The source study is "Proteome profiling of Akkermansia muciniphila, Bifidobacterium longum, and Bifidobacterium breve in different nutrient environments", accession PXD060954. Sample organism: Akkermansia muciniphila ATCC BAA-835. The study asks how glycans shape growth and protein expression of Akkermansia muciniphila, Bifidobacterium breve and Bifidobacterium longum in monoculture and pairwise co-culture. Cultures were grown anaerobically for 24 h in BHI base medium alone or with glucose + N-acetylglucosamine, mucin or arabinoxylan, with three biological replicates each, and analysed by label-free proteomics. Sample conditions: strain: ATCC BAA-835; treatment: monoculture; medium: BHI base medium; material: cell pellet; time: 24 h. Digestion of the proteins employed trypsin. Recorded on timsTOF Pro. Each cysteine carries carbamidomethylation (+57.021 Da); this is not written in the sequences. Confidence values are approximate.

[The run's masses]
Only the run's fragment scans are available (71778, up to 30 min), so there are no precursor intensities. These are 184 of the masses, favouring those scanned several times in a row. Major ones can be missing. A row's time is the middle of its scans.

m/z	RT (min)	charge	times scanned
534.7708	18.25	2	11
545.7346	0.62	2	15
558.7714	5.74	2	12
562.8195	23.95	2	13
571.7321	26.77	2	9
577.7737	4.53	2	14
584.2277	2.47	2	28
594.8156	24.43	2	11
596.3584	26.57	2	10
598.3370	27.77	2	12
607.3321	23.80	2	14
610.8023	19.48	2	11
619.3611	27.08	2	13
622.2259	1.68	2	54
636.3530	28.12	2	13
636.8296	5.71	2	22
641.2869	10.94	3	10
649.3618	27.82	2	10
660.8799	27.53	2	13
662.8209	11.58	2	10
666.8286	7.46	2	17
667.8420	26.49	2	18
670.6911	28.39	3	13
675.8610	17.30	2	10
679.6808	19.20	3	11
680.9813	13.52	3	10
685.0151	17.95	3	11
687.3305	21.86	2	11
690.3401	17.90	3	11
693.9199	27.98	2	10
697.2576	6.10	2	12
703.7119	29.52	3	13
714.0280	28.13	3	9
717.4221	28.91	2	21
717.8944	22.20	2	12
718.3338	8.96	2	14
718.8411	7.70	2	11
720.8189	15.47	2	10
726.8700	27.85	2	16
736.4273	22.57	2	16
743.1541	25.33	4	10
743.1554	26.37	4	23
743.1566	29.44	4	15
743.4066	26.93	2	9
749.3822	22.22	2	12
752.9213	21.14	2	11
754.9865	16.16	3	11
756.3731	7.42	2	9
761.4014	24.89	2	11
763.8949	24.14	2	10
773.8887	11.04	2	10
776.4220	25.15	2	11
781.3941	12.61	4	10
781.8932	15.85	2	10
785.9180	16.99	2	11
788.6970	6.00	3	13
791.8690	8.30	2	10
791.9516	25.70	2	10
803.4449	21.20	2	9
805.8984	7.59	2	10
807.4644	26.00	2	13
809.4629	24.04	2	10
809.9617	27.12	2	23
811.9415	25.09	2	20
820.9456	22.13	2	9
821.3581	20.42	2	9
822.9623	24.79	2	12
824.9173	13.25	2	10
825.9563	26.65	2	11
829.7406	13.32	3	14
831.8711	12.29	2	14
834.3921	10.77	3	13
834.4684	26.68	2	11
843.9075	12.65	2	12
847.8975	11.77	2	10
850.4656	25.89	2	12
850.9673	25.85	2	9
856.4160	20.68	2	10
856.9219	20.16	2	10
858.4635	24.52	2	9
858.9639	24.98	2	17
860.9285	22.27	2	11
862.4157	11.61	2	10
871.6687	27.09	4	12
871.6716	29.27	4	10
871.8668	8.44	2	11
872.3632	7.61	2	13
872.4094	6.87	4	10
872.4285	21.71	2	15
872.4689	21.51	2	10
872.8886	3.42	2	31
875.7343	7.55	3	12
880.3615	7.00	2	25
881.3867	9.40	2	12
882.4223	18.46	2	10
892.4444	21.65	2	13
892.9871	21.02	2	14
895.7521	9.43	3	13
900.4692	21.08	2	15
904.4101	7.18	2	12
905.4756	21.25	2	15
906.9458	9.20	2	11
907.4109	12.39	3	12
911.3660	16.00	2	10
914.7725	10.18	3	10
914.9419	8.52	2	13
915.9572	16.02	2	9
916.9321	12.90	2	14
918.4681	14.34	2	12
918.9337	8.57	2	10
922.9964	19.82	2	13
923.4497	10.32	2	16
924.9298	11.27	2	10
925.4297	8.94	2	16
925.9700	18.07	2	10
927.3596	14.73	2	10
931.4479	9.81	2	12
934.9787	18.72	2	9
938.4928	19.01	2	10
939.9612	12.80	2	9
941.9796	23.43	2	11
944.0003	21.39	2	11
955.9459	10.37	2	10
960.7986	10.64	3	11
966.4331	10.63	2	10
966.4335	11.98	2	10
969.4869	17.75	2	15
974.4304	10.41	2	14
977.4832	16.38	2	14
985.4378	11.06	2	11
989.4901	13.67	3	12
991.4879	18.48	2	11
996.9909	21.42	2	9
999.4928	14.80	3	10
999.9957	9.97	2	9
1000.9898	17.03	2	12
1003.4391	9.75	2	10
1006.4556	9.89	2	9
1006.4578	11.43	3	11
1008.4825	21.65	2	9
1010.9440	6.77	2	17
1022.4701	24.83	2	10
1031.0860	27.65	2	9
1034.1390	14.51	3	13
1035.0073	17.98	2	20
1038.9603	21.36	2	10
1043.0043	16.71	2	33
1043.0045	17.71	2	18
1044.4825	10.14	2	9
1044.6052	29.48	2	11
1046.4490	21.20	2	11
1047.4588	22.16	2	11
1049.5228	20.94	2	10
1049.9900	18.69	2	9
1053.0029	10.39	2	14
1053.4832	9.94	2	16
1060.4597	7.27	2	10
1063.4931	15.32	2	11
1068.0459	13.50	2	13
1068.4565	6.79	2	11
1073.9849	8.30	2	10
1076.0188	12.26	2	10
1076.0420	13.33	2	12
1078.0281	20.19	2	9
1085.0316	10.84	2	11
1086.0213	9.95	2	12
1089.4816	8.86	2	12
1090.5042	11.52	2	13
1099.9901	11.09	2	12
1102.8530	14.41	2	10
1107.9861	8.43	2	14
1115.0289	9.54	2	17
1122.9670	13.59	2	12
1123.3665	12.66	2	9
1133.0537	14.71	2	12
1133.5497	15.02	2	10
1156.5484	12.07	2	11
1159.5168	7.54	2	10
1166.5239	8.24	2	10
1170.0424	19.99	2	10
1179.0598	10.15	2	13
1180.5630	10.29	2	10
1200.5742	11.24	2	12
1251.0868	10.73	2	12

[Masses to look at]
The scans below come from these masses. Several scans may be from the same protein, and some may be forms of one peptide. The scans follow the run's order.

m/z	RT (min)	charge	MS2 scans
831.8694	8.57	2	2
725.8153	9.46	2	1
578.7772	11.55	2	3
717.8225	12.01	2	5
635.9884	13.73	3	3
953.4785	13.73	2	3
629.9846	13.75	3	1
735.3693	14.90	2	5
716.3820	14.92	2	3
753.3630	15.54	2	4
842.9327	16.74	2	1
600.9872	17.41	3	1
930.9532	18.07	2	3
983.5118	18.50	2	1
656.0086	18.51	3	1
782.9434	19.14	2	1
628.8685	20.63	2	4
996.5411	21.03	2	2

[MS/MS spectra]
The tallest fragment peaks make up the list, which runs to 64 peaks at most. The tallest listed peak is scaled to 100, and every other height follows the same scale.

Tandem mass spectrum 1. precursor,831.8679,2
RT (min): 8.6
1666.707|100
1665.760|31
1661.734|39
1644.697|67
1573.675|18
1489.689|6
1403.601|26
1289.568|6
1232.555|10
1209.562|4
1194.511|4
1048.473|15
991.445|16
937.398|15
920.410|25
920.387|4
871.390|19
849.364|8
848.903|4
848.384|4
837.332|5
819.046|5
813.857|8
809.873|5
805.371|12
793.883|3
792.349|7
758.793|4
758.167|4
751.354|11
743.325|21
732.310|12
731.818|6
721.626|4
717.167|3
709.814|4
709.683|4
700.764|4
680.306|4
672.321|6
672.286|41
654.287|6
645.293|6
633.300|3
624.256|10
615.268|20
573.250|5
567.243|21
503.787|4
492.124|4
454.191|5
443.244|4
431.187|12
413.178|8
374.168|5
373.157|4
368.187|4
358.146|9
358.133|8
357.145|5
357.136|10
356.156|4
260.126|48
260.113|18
Assignments: none made
Proposed peptides: no reliable match

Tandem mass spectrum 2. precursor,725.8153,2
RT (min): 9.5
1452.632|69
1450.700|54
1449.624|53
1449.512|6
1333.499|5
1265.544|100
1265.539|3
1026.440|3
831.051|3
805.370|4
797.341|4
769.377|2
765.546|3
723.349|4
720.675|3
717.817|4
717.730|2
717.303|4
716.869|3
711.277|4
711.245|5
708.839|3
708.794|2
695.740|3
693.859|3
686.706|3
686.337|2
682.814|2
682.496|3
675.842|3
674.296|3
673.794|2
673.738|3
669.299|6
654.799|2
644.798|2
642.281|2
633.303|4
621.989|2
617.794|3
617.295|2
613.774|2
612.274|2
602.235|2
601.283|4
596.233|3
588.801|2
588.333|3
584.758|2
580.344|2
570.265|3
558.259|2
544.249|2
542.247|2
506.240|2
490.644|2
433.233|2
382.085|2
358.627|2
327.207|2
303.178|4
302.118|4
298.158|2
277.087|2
Assignments:
1265.544: y11
717.303: parent-NH3++
588.333: y5
584.758: y10++
Proposed peptides:
- NAPSM(ox)EGCNIVDK, fairly confident
From: Carbamoyl phosphate synthase small chain (carA, B2URJ0)

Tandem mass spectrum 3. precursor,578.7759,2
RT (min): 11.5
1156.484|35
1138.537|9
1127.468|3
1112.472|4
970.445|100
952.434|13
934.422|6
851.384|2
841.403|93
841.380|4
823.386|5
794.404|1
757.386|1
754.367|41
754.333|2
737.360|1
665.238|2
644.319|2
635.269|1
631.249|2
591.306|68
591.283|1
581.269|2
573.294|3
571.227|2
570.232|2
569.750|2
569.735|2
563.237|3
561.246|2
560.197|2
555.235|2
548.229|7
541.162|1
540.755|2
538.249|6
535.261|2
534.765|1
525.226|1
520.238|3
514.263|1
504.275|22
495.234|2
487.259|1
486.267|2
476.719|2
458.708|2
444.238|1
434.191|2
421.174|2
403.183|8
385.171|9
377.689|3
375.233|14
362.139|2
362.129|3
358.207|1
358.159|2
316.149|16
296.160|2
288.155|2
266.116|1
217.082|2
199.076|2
Assignments:
970.445: y8
841.403: y7
591.306: y5
754.367: y6
504.275: y4
316.149: b3
375.233: y3
952.434: y8-H2O
385.171: b4-H2O
403.183: b4
548.229: b5-H2O
823.386: y7-H2O
573.294: y5-H2O
377.689: y6++
535.261: y9++
486.267: y4-H2O
476.719: y8-H2O++
288.155: a3
217.082: internal ES
296.160: y5++
358.207: y3-NH3
635.269: b6-H2O
Proposed peptides:
- SVESYSESLR, confident
From: RND efflux system, outer membrane lipoprotein, NodT family (Amuc_2043, B2UP82)

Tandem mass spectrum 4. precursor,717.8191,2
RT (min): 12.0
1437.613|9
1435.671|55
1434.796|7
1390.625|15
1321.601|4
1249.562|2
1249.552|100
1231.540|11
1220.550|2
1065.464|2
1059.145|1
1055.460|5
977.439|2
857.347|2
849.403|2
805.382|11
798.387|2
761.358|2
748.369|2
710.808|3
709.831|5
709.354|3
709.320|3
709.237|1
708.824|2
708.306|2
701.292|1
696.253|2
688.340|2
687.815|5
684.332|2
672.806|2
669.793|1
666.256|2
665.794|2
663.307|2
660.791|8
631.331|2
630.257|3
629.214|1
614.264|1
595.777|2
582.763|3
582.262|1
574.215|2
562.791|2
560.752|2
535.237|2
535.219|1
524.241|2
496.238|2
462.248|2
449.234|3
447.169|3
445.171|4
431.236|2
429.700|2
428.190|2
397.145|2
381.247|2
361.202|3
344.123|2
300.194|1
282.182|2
Assignments:
1249.552: y11
805.382: y7
1231.540: y11-H2O
660.791: y12++
445.171: internal PSME
630.257: b6
709.320: parent-NH3++
361.202: y3
748.369: y6
524.241: y9-H2O++
708.824: parent-H2O++
1065.464: y9
Proposed peptides:
- NAPSMEGCNIVDK, confident
From: Carbamoyl phosphate synthase small chain (carA, B2URJ0)

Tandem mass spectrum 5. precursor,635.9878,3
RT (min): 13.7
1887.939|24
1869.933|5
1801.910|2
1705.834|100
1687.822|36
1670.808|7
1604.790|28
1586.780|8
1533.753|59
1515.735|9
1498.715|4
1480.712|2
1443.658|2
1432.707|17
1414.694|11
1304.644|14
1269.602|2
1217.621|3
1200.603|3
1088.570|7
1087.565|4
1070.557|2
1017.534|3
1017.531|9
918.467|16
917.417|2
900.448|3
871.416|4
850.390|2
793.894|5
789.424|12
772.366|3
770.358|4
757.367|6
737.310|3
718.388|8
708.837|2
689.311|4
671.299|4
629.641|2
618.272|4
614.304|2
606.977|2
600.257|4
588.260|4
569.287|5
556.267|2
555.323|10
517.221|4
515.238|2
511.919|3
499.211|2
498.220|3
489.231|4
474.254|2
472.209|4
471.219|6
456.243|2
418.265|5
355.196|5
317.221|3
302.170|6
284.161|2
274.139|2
Assignments:
1705.834: y16
1533.753: y14
1687.822: y16-H2O
1604.790: y15
1432.707: y13
918.467: y8
1304.644: y12
789.424: y7
1414.694: y13-H2O
555.323: y5
1515.735: y14-H2O
718.388: y6
1586.780: y15-H2O
1088.570: y10
302.170: b3
569.287: y16+++
418.265: y4
355.196: b4-H2O
793.894: y15-H2O++
871.416: b9-H2O
900.448: y8-H2O
317.221: y3
1217.621: y11
1017.534: y9
274.139: internal TAT
456.243: b5-H2O
1070.557: y10-H2O
284.161: b3-H2O
474.254: b5
606.977: y17+++
Proposed peptides:
- SITATQSEAVEAYHTAVK, confident
From: RND efflux system, outer membrane lipoprotein, NodT family (Amuc_2043, B2UP82)

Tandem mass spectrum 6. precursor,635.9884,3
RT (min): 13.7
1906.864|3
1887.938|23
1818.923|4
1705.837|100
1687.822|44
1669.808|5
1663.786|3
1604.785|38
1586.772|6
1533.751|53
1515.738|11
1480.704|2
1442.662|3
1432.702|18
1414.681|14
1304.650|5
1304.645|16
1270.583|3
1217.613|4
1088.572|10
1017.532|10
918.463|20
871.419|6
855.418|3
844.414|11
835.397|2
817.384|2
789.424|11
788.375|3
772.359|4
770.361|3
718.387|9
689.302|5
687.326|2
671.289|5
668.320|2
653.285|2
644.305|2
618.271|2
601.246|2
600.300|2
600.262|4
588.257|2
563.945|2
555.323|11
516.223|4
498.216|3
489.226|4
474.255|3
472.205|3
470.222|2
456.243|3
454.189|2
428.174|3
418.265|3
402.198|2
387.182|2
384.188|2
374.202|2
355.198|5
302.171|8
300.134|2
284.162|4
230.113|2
Same precursor as scan 5 and at about the same time. Shared peaks include that scan's y9, y10, y11, y12, y13, y14, y15 and y16.
Assignments:
1705.837: y16
1533.751: y14
1687.822: y16-H2O
1604.785: y15
918.463: y8
1432.702: y13
1414.681: y13-H2O
555.323: y5
789.424: y7
1515.738: y14-H2O
844.414: y16-H2O++
1017.532: y9
1088.572: y10
718.387: y6
302.171: b3
871.419: b9-H2O
1586.772: y15-H2O
1304.650: y12
355.198: b4-H2O
1818.923: y17
1217.613: y11
284.162: b3-H2O
418.265: y4
474.255: b5
456.243: b5-H2O
402.198: internal TATQ
230.113: internal TQ
600.300: y11-H2O++
Proposed peptides:
- SITATQSEAVEAYHTAVK, confident
From: RND efflux system, outer membrane lipoprotein, NodT family (Amuc_2043, B2UP82)

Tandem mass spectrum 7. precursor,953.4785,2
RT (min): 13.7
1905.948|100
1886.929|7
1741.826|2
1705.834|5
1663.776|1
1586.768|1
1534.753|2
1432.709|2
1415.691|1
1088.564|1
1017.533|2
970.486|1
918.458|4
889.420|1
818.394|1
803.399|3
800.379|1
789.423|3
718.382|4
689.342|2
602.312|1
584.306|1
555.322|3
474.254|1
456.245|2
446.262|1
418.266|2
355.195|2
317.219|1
The same neutral mass as scan 5, at another charge and at about the same time. The peaks in common include scan 5's y5, y6, y7, y8, y9, y10, y13 and y16.
Assignments:
1905.948: parent
1705.834: y16
918.458: y8
718.382: y6
555.322: y5
789.423: y7
355.195: b4-H2O
456.245: b5-H2O
689.342: b7
1017.533: y9
418.266: y4
1741.826: b17-H2O
1432.709: y13
474.254: b5
317.219: y3
970.486: b10-H2O
446.262: a5
800.379: b8-H2O
602.312: b6
818.394: b8
1586.768: y15-H2O
1415.691: y13-NH3
889.420: b9
1088.564: y10
584.306: b6-H2O
Proposed peptides:
- SITATQSEAVEAYHTAVK, confident
From: RND efflux system, outer membrane lipoprotein, NodT family (Amuc_2043, B2UP82)

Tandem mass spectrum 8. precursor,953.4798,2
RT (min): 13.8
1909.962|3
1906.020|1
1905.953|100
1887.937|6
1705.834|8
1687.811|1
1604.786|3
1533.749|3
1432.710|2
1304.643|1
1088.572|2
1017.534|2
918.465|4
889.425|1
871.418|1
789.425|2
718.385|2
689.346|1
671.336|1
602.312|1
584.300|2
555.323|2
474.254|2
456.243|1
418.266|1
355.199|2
The same neutral mass as scan 6, at another charge and at about the same time. The peaks in common include scan 6's y8, y9, y10, y12, y13, y14, y15 and y16.
Assignments:
1905.953: parent
1705.834: y16
918.465: y8
1533.749: y14
1604.786: y15
555.323: y5
1017.534: y9
718.385: y6
1088.572: y10
789.425: y7
584.300: b6-H2O
355.199: b4-H2O
474.254: b5
1432.710: y13
418.266: y4
1304.643: y12
689.346: b7
889.425: b9
456.243: b5-H2O
1687.811: y16-H2O
602.312: b6
871.418: b9-H2O
671.336: b7-H2O
Proposed peptides:
- SITATQSEAVEAYHTAVK, confident
From: RND efflux system, outer membrane lipoprotein, NodT family (Amuc_2043, B2UP82)

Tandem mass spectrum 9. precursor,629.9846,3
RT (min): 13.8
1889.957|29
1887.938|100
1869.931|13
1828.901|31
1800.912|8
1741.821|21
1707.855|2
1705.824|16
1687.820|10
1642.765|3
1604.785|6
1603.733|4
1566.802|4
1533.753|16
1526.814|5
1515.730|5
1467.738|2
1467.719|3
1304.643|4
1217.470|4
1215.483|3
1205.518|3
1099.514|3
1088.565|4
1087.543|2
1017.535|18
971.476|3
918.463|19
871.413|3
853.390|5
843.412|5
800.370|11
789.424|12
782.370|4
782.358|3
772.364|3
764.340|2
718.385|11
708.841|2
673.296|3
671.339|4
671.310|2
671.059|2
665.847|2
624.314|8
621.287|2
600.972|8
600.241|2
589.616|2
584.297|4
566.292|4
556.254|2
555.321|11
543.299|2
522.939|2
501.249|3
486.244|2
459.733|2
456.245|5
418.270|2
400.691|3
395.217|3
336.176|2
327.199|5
Assignments:
1887.938: parent
1741.821: b17
918.463: y8
1017.535: y9
1533.753: y14
789.424: y7
800.370: b8
718.385: y6
555.321: y5
1687.820: y16
600.972: y17+++
1800.912: y17
624.314: parent-NH3+++
1604.785: y15
853.390: b9-H2O
843.412: a9
456.245: b5
1515.730: y14-H2O
566.292: b6-H2O
782.370: b8-H2O
584.297: b6
1088.565: y10
671.339: b7
1304.643: y12
1642.765: b16
871.413: b9
1099.514: b11
395.217: y7++
459.733: y8++
418.270: y4
Proposed peptides:
- SIT(-h2o)ATQSEAVEAYHTAVK, tentative
- S(-h2o)ITATQSEAVEAYHTAVK, doubtful
- SITAT(-h2o)QSEAVEAYHTAVK, doubtful
From: RND efflux system, outer membrane lipoprotein, NodT family (Amuc_2043, B2UP82)

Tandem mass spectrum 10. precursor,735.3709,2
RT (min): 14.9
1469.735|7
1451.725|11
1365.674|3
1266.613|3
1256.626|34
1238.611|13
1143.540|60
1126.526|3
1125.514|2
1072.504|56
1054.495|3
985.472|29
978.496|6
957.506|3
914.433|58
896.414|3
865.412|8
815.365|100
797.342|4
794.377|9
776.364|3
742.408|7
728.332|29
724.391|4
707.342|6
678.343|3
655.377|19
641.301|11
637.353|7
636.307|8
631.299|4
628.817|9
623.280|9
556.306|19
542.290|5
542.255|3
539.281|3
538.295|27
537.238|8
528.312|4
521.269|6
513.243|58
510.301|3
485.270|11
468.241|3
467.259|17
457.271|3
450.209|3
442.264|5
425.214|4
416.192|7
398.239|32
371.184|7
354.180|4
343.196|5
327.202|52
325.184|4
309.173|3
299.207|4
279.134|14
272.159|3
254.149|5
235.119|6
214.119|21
Assignments: none made
Proposed peptides: unknown

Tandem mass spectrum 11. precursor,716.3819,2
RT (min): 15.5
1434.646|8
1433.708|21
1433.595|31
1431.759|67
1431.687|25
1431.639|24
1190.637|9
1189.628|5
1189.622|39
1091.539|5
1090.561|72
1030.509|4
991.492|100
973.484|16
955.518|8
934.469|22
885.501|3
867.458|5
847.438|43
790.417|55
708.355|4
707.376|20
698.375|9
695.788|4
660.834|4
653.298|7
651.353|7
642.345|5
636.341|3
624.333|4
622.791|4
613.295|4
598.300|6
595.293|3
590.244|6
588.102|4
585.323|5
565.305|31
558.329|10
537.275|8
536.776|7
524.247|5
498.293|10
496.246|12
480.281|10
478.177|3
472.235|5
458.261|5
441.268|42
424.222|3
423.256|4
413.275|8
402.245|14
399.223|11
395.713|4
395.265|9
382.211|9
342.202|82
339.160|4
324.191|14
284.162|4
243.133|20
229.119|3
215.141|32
Assignments:
991.492: y11
342.202: b3
1090.561: y12
1431.759: parent
790.417: y8
847.438: y9
441.268: b4
215.141: a2
565.305: y5
934.469: y10
243.133: b2
707.376: parent-H2O++
973.484: y11-H2O
324.191: b3-H2O
402.245: y4
496.246: y11++
480.281: b5-H2O
498.293: b5
537.275: y12-NH3++
413.275: a4
536.776: y12-H2O++
1189.628: y13
585.323: b6
642.345: b7
867.458: b10
423.256: b4-H2O
395.713: y8++
624.333: b7-H2O
1030.509: b11
636.341: y6
424.222: y9++
Proposed peptides:
- EIVVGSGPGAYGGIR, confident
From: Peptidase M22 glycoprotease (Amuc_1571, B2ULK5)

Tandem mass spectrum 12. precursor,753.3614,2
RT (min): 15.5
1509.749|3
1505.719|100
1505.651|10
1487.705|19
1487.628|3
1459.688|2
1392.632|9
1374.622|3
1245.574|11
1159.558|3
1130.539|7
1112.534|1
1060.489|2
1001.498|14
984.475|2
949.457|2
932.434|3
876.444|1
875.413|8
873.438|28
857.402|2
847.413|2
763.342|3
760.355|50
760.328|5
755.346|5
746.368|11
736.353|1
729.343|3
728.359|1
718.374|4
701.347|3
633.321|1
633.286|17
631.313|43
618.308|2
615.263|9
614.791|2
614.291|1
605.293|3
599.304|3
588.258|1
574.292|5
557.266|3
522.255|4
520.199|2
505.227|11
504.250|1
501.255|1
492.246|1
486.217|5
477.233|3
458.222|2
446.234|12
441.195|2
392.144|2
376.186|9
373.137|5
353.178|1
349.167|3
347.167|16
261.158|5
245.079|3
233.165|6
Assignments:
1505.719: parent
760.355: y7
631.313: y6
873.438: y8
633.286: b5
347.167: y3
1001.498: y9
446.234: y4
746.368: b6
1245.574: y11
505.227: b4
376.186: b3
1392.632: y12
875.413: b7
1130.539: y10
233.165: a2
486.217: internal DEQL
261.158: b2
574.292: y5
373.137: internal DEQ
718.374: a6
729.343: b6-NH3
1159.558: b10
1374.622: y12-H2O
557.266: y5-NH3
477.233: a4
932.434: b8
605.293: a5
520.199: internal FDEQ
984.475: y9-NH3
392.144: internal FDE
847.413: a7
857.402: b7-H2O
1060.489: b9
501.255: y9++
728.359: b6-H2O
614.291: y6-NH3
1112.534: y10-H2O
492.246: y9-H2O++
Proposed peptides:
- LFDEQLEGQVGDR, confident
From: RND efflux system, outer membrane lipoprotein, NodT family (Amuc_2043, B2UP82)

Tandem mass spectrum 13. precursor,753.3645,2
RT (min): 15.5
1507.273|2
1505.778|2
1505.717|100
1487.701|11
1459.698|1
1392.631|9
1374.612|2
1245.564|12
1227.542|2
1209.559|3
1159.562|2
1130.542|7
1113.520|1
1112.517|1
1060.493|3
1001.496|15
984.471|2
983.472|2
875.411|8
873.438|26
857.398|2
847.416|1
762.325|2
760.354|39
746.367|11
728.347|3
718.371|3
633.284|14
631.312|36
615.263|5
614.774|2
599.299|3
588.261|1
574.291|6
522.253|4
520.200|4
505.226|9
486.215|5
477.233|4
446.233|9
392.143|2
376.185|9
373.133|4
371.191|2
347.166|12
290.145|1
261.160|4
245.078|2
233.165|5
The same precursor as scan 12 and at about the same time. The peaks in common include that scan's y5, y6, y7, y8, y9, y10, y11 and y12.
Assignments:
1505.717: parent
760.354: y7
631.312: y6
873.438: y8
1001.496: y9
633.284: b5
347.166: y3
1245.564: y11
746.367: b6
446.233: y4
376.185: b3
1392.631: y12
505.226: b4
875.411: b7
1130.542: y10
574.291: y5
233.165: a2
486.215: internal DEQL
261.160: b2
373.133: internal DEQ
520.200: internal FDEQ
477.233: a4
718.371: a6
1060.493: b9
857.398: b7-H2O
1374.612: y12-H2O
984.471: y9-NH3
392.143: internal FDE
614.774: y11-NH3++
1159.562: b10
371.191: internal EQL
1113.520: y10-NH3
290.145: y2
847.416: a7
Proposed peptides:
- LFDEQLEGQVGDR, confident
From: RND efflux system, outer membrane lipoprotein, NodT family (Amuc_2043, B2UP82)

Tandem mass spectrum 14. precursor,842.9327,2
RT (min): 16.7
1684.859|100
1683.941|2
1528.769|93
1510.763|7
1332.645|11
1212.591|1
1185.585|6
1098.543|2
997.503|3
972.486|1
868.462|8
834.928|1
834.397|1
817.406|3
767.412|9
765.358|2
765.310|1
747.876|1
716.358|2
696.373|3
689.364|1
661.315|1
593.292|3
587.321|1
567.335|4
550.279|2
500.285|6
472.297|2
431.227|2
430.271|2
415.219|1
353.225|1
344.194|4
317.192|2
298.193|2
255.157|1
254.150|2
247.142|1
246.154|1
Assignments:
1684.859: parent
1528.769: y14
1332.645: y12
767.412: y7
868.462: y8
1510.763: b15
1185.585: y11
500.285: b5
567.335: y5
344.194: internal PVF
696.373: y6
817.406: b8
593.292: y11++
997.503: y9
716.358: y13++
254.150: b3
317.192: y3
1098.543: y10
430.271: y4
431.227: internal PVFS
353.225: b4
587.321: b6
246.154: y2
247.142: internal VF
661.315: internal PVFSTE
Proposed peptides:
- GVPVFSTETAEHLAAR, confident
From: Peptidase M22 glycoprotease (Amuc_1571, B2ULK5)

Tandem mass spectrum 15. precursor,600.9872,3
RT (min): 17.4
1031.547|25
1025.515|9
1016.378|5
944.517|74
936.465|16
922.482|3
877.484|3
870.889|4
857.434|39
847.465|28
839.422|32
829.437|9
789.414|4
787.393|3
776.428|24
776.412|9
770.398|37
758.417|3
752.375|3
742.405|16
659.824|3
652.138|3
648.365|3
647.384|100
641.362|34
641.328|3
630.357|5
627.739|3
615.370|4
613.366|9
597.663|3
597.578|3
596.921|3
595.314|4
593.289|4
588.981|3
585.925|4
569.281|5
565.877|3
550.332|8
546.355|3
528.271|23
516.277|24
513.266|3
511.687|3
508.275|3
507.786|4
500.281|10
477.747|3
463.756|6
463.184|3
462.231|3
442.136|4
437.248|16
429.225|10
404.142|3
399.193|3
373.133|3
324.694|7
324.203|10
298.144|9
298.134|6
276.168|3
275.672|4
Assignments:
647.384: y5
944.517: y8
857.434: b7
770.398: b6
641.362: b5
839.422: b7-H2O
847.465: y7
1031.547: y9
516.277: y9++
776.428: y6
528.271: b4
742.405: a6
936.465: b8-H2O
437.248: y3
429.225: b7++
500.281: a4
1025.515: b9
829.437: a7
613.366: a5
550.332: y4
463.756: y8-H2O++
569.281: b10-NH3++
630.357: y5-NH3
275.672: y4++
595.314: parent-NH3+++
477.747: b8++
508.275: internal PAEPL
513.266: b9++
Proposed peptides:
- REELLESPAEPLYVR, confident
From: Peptidase M22 glycoprotease (Amuc_1571, B2ULK5)

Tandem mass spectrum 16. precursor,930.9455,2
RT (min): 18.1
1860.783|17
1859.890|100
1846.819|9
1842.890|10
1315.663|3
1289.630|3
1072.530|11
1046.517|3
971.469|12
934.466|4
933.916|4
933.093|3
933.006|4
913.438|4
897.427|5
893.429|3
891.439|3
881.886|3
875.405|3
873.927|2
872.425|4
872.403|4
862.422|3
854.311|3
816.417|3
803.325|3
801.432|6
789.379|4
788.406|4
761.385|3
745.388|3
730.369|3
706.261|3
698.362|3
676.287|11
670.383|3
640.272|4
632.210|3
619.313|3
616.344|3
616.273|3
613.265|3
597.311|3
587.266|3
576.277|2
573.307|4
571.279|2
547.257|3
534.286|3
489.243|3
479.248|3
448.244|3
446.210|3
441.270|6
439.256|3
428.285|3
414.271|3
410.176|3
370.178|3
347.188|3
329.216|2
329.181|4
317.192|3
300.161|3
Assignments:
971.469: y9
1072.530: y10
676.287: b6
872.425: b8-H2O
789.379: b7
446.210: b4
300.161: y3-NH3
317.192: y3
745.388: y7
616.344: y6
547.257: b5
Proposed peptides:
- ACLTTELTPEEAVEAAR, fairly confident
From: Carbamoyl phosphate synthase small chain (carA, B2URJ0)
Another precursor seems to contribute: SGIAIMTSGGDAAGMNPAIK (2+, m/z 931.46): b4 329.181, y4 428.285, b6 573.307, b8 761.385, y8 801.432

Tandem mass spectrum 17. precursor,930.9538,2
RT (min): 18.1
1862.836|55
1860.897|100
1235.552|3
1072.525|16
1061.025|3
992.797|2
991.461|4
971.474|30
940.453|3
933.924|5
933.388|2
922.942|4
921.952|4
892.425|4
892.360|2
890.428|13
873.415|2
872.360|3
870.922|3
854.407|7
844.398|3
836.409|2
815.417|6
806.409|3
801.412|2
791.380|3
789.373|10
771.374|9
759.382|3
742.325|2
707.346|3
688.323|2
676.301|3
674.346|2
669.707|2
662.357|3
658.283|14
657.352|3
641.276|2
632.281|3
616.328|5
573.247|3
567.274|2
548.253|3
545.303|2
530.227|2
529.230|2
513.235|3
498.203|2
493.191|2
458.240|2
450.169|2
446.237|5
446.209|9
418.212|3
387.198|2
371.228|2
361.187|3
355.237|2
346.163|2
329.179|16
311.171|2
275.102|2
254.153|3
The same precursor as scan 16 and at about the same time. Recurring here: that scan's b4, b6, b7, y9 and y10.
Assignments:
1860.897: parent
971.474: y9
1072.525: y10
658.283: b6-H2O
890.428: b8
789.373: b7
446.209: b4
771.374: b7-H2O
815.417: y15++
446.237: y4
921.952: parent-H2O++
418.212: a4
676.301: b6
806.409: y15-H2O++
545.303: y5
Proposed peptides:
- ACLTTELTPEEAVEAAR, fairly confident
From: Carbamoyl phosphate synthase small chain (carA, B2URJ0)

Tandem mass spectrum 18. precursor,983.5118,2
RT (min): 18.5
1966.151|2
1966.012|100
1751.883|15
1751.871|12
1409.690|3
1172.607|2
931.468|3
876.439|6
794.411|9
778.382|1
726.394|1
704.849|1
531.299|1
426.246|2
Assignments:
1966.012: parent
1751.883: y16
794.411: y8
876.439: y16++
931.468: y9
426.246: y4
1172.607: b10
778.382: y14++
704.849: y13++
Proposed peptides:
- TLPVFSVQYHPEAAPGPR, fairly confident
From: Carbamoyl phosphate synthase small chain (carA, B2URJ0)

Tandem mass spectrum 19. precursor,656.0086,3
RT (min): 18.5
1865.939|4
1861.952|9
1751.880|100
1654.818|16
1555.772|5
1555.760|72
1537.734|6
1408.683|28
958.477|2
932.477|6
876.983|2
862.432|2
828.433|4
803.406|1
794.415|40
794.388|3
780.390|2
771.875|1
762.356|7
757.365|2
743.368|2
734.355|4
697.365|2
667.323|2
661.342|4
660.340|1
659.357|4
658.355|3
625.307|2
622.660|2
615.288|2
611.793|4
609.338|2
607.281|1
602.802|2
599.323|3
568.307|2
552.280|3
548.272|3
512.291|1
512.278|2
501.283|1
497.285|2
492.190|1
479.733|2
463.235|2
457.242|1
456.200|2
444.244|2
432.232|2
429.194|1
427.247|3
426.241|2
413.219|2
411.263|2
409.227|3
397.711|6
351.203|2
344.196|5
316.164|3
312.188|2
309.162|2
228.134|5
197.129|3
The same neutral mass as scan 18, in a different charge state and at about the same time. Recurring here: that scan's y4, y8 and y16.
Assignments:
1751.880: y16
1555.760: y14
794.415: y8
1408.683: y13
1654.818: y15
1537.734: y14-H2O
397.711: y8++
228.134: internal VQ
344.196: internal PVF
611.793: y11++
661.342: y12++
409.227: y4-NH3
658.355: internal PVFSVQ
197.129: b2-H2O
552.280: y15+++
697.365: y7
426.241: y4
312.188: b3
602.802: y11-H2O++
497.285: y5
411.263: b4
457.242: y9-H2O++
Proposed peptides:
- TLPVFSVQYHPEAAPGPR, confident
From: Carbamoyl phosphate synthase small chain (carA, B2URJ0)

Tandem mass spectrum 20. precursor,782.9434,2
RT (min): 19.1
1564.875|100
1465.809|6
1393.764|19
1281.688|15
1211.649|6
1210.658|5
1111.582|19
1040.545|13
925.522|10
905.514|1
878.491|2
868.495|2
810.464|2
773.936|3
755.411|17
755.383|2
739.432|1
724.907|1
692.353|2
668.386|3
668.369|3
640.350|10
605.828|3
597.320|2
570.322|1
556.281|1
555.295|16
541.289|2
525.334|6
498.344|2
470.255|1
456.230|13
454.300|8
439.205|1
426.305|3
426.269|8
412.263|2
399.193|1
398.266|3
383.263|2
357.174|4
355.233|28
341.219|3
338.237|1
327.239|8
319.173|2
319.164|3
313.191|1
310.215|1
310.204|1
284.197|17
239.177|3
Assignments:
1564.875: parent
355.233: b4
1111.582: y11
755.411: y7
284.197: b3
555.295: y5
1281.688: y13
456.230: y4
1040.545: y10
925.522: y9
454.300: b5
327.239: a4
1465.809: y15
525.334: b6
1210.658: y12
357.174: internal AVAD
773.936: parent-H2O++
426.305: a5
668.386: y6
605.828: y12++
810.464: b9
868.495: y8
597.320: y12-NH3++
319.173: y3
439.205: y4-NH3
724.907: y15-NH3++
Proposed peptides:
- VALAVADGLSLVHGSR, confident
From: Peptidase M22 glycoprotease (Amuc_1571, B2ULK5)

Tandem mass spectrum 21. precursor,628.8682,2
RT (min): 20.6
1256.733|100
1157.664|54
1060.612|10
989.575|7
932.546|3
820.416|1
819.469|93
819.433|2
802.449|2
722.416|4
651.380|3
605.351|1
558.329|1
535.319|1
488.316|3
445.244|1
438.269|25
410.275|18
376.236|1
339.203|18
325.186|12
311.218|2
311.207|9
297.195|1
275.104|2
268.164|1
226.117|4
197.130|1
Assignments:
1256.733: parent
819.469: y7
1157.664: y11
438.269: b5
339.203: internal PAGI
410.275: a5
325.186: b4
1060.612: y10
989.575: y9
226.117: internal PAG
722.416: y6
932.546: y8
488.316: y4
651.380: y5
802.449: y7-NH3
197.130: b2
558.329: internal PAYIL
445.244: internal IPAY
268.164: b3
535.319: b6
Proposed peptides:
- VPAGIPAYILSR, confident
From: RND efflux system, outer membrane lipoprotein, NodT family (Amuc_2043, B2UP82)

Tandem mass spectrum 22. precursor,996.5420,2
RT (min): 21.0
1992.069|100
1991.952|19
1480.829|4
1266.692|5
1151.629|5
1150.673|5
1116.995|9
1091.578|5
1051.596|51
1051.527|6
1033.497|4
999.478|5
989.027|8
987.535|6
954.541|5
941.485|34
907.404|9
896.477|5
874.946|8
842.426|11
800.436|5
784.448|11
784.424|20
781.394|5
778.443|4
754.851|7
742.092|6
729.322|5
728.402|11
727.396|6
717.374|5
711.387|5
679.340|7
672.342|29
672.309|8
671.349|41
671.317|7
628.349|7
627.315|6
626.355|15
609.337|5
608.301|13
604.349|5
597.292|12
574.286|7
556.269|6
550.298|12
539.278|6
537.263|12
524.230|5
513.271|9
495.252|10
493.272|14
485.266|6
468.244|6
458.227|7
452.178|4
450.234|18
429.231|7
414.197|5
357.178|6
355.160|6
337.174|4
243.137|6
Assignments:
1051.596: y10
671.349: y6
941.485: b9
784.424: y7
626.355: b6
842.426: b8
495.252: b5-H2O
513.271: b5
574.286: y5
243.137: b2
987.535: parent-H2O++
727.396: b7
357.178: b3
414.197: b4
1091.578: b11-H2O
1150.673: y11
954.541: y9
Proposed peptides:
- LENGVLTDVPAVLPAEQAR, confident
From: Peptidase M22 glycoprotease (Amuc_1571, B2ULK5)

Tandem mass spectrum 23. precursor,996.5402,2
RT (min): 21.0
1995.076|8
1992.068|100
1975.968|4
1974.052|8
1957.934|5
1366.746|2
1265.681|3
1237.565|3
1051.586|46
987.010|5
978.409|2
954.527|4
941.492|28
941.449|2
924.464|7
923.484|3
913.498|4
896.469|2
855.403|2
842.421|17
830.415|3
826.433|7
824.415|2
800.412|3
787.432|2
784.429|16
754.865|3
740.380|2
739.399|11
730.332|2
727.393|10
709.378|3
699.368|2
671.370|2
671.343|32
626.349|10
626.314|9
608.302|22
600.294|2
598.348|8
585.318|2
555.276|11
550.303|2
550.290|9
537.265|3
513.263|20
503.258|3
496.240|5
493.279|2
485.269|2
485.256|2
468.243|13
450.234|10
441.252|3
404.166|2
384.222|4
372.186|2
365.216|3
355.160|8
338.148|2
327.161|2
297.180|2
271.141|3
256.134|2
The same precursor as scan 22 and at about the same time. Recurring here: that scan's b6, b7, b8, b9, y6, y7, y9 and y10.
Assignments:
1992.068: parent
1051.586: y10
671.343: y6
941.492: b9
513.263: b5
842.421: b8
784.429: y7
626.349: b6
727.393: b7
924.464: b9-NH3
496.240: b5-NH3
913.498: a9
954.527: y9
384.222: internal NGVL
271.141: internal NGV
503.258: y4
923.484: b9-H2O
1265.681: y12
709.378: b7-H2O
485.269: a5
824.415: b8-H2O
1366.746: y13
Proposed peptides:
- LENGVLTDVPAVLPAEQAR, confident
From: Peptidase M22 glycoprotease (Amuc_1571, B2ULK5)

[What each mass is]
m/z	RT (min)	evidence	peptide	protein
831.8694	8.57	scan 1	not assigned	-
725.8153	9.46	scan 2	NAPSM(ox)EGCNIVDK	carA
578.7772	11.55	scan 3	SVESYSESLR	RND efflux system, outer membrane lipoprotein, NodT family (B2UP82)
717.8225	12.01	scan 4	NAPSMEGCNIVDK	carA
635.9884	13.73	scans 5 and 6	SITATQSEAVEAYHTAVK	RND efflux system, outer membrane lipoprotein, NodT family (B2UP82)
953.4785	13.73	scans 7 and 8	SITATQSEAVEAYHTAVK	RND efflux system, outer membrane lipoprotein, NodT family (B2UP82)
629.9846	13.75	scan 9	SIT(-h2o)ATQSEAVEAYHTAVK (site uncertain)	RND efflux system, outer membrane lipoprotein, NodT family (B2UP82)
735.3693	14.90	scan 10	not assigned	-
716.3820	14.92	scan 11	EIVVGSGPGAYGGIR	Peptidase M22 glycoprotease (B2ULK5)
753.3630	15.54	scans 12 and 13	LFDEQLEGQVGDR	RND efflux system, outer membrane lipoprotein, NodT family (B2UP82)
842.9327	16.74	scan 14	GVPVFSTETAEHLAAR	Peptidase M22 glycoprotease (B2ULK5)
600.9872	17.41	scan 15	REELLESPAEPLYVR	Peptidase M22 glycoprotease (B2ULK5)
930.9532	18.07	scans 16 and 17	ACLTTELTPEEAVEAAR	carA
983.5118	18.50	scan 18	TLPVFSVQYHPEAAPGPR	carA
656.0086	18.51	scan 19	TLPVFSVQYHPEAAPGPR	carA
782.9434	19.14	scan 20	VALAVADGLSLVHGSR	Peptidase M22 glycoprotease (B2ULK5)
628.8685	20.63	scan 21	VPAGIPAYILSR	RND efflux system, outer membrane lipoprotein, NodT family (B2UP82)
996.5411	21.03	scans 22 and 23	LENGVLTDVPAVLPAEQAR	Peptidase M22 glycoprotease (B2ULK5)

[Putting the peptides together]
- Scans 2, 4, 16, 17, 18 and 19: 3 peptides of Carbamoyl phosphate synthase small chain (carA, B2URJ0). These scans cover residues 128-157 and 333-350 of its 372 residues.
- Scans 3, 5, 6, 7, 8, 9, 12, 13 and 21: 4 peptides of RND efflux system, outer membrane lipoprotein, NodT family (Amuc_2043, B2UP82). These scans cover residues 195-217, 274-285 and 394-411 of its 477 residues.
- Scans 11, 14, 15, 20, 22 and 23: 5 peptides of Peptidase M22 glycoprotease (Amuc_1571, B2ULK5). These scans cover residues 59-89, 122-140, 150-165 and 192-206 of its 222 residues.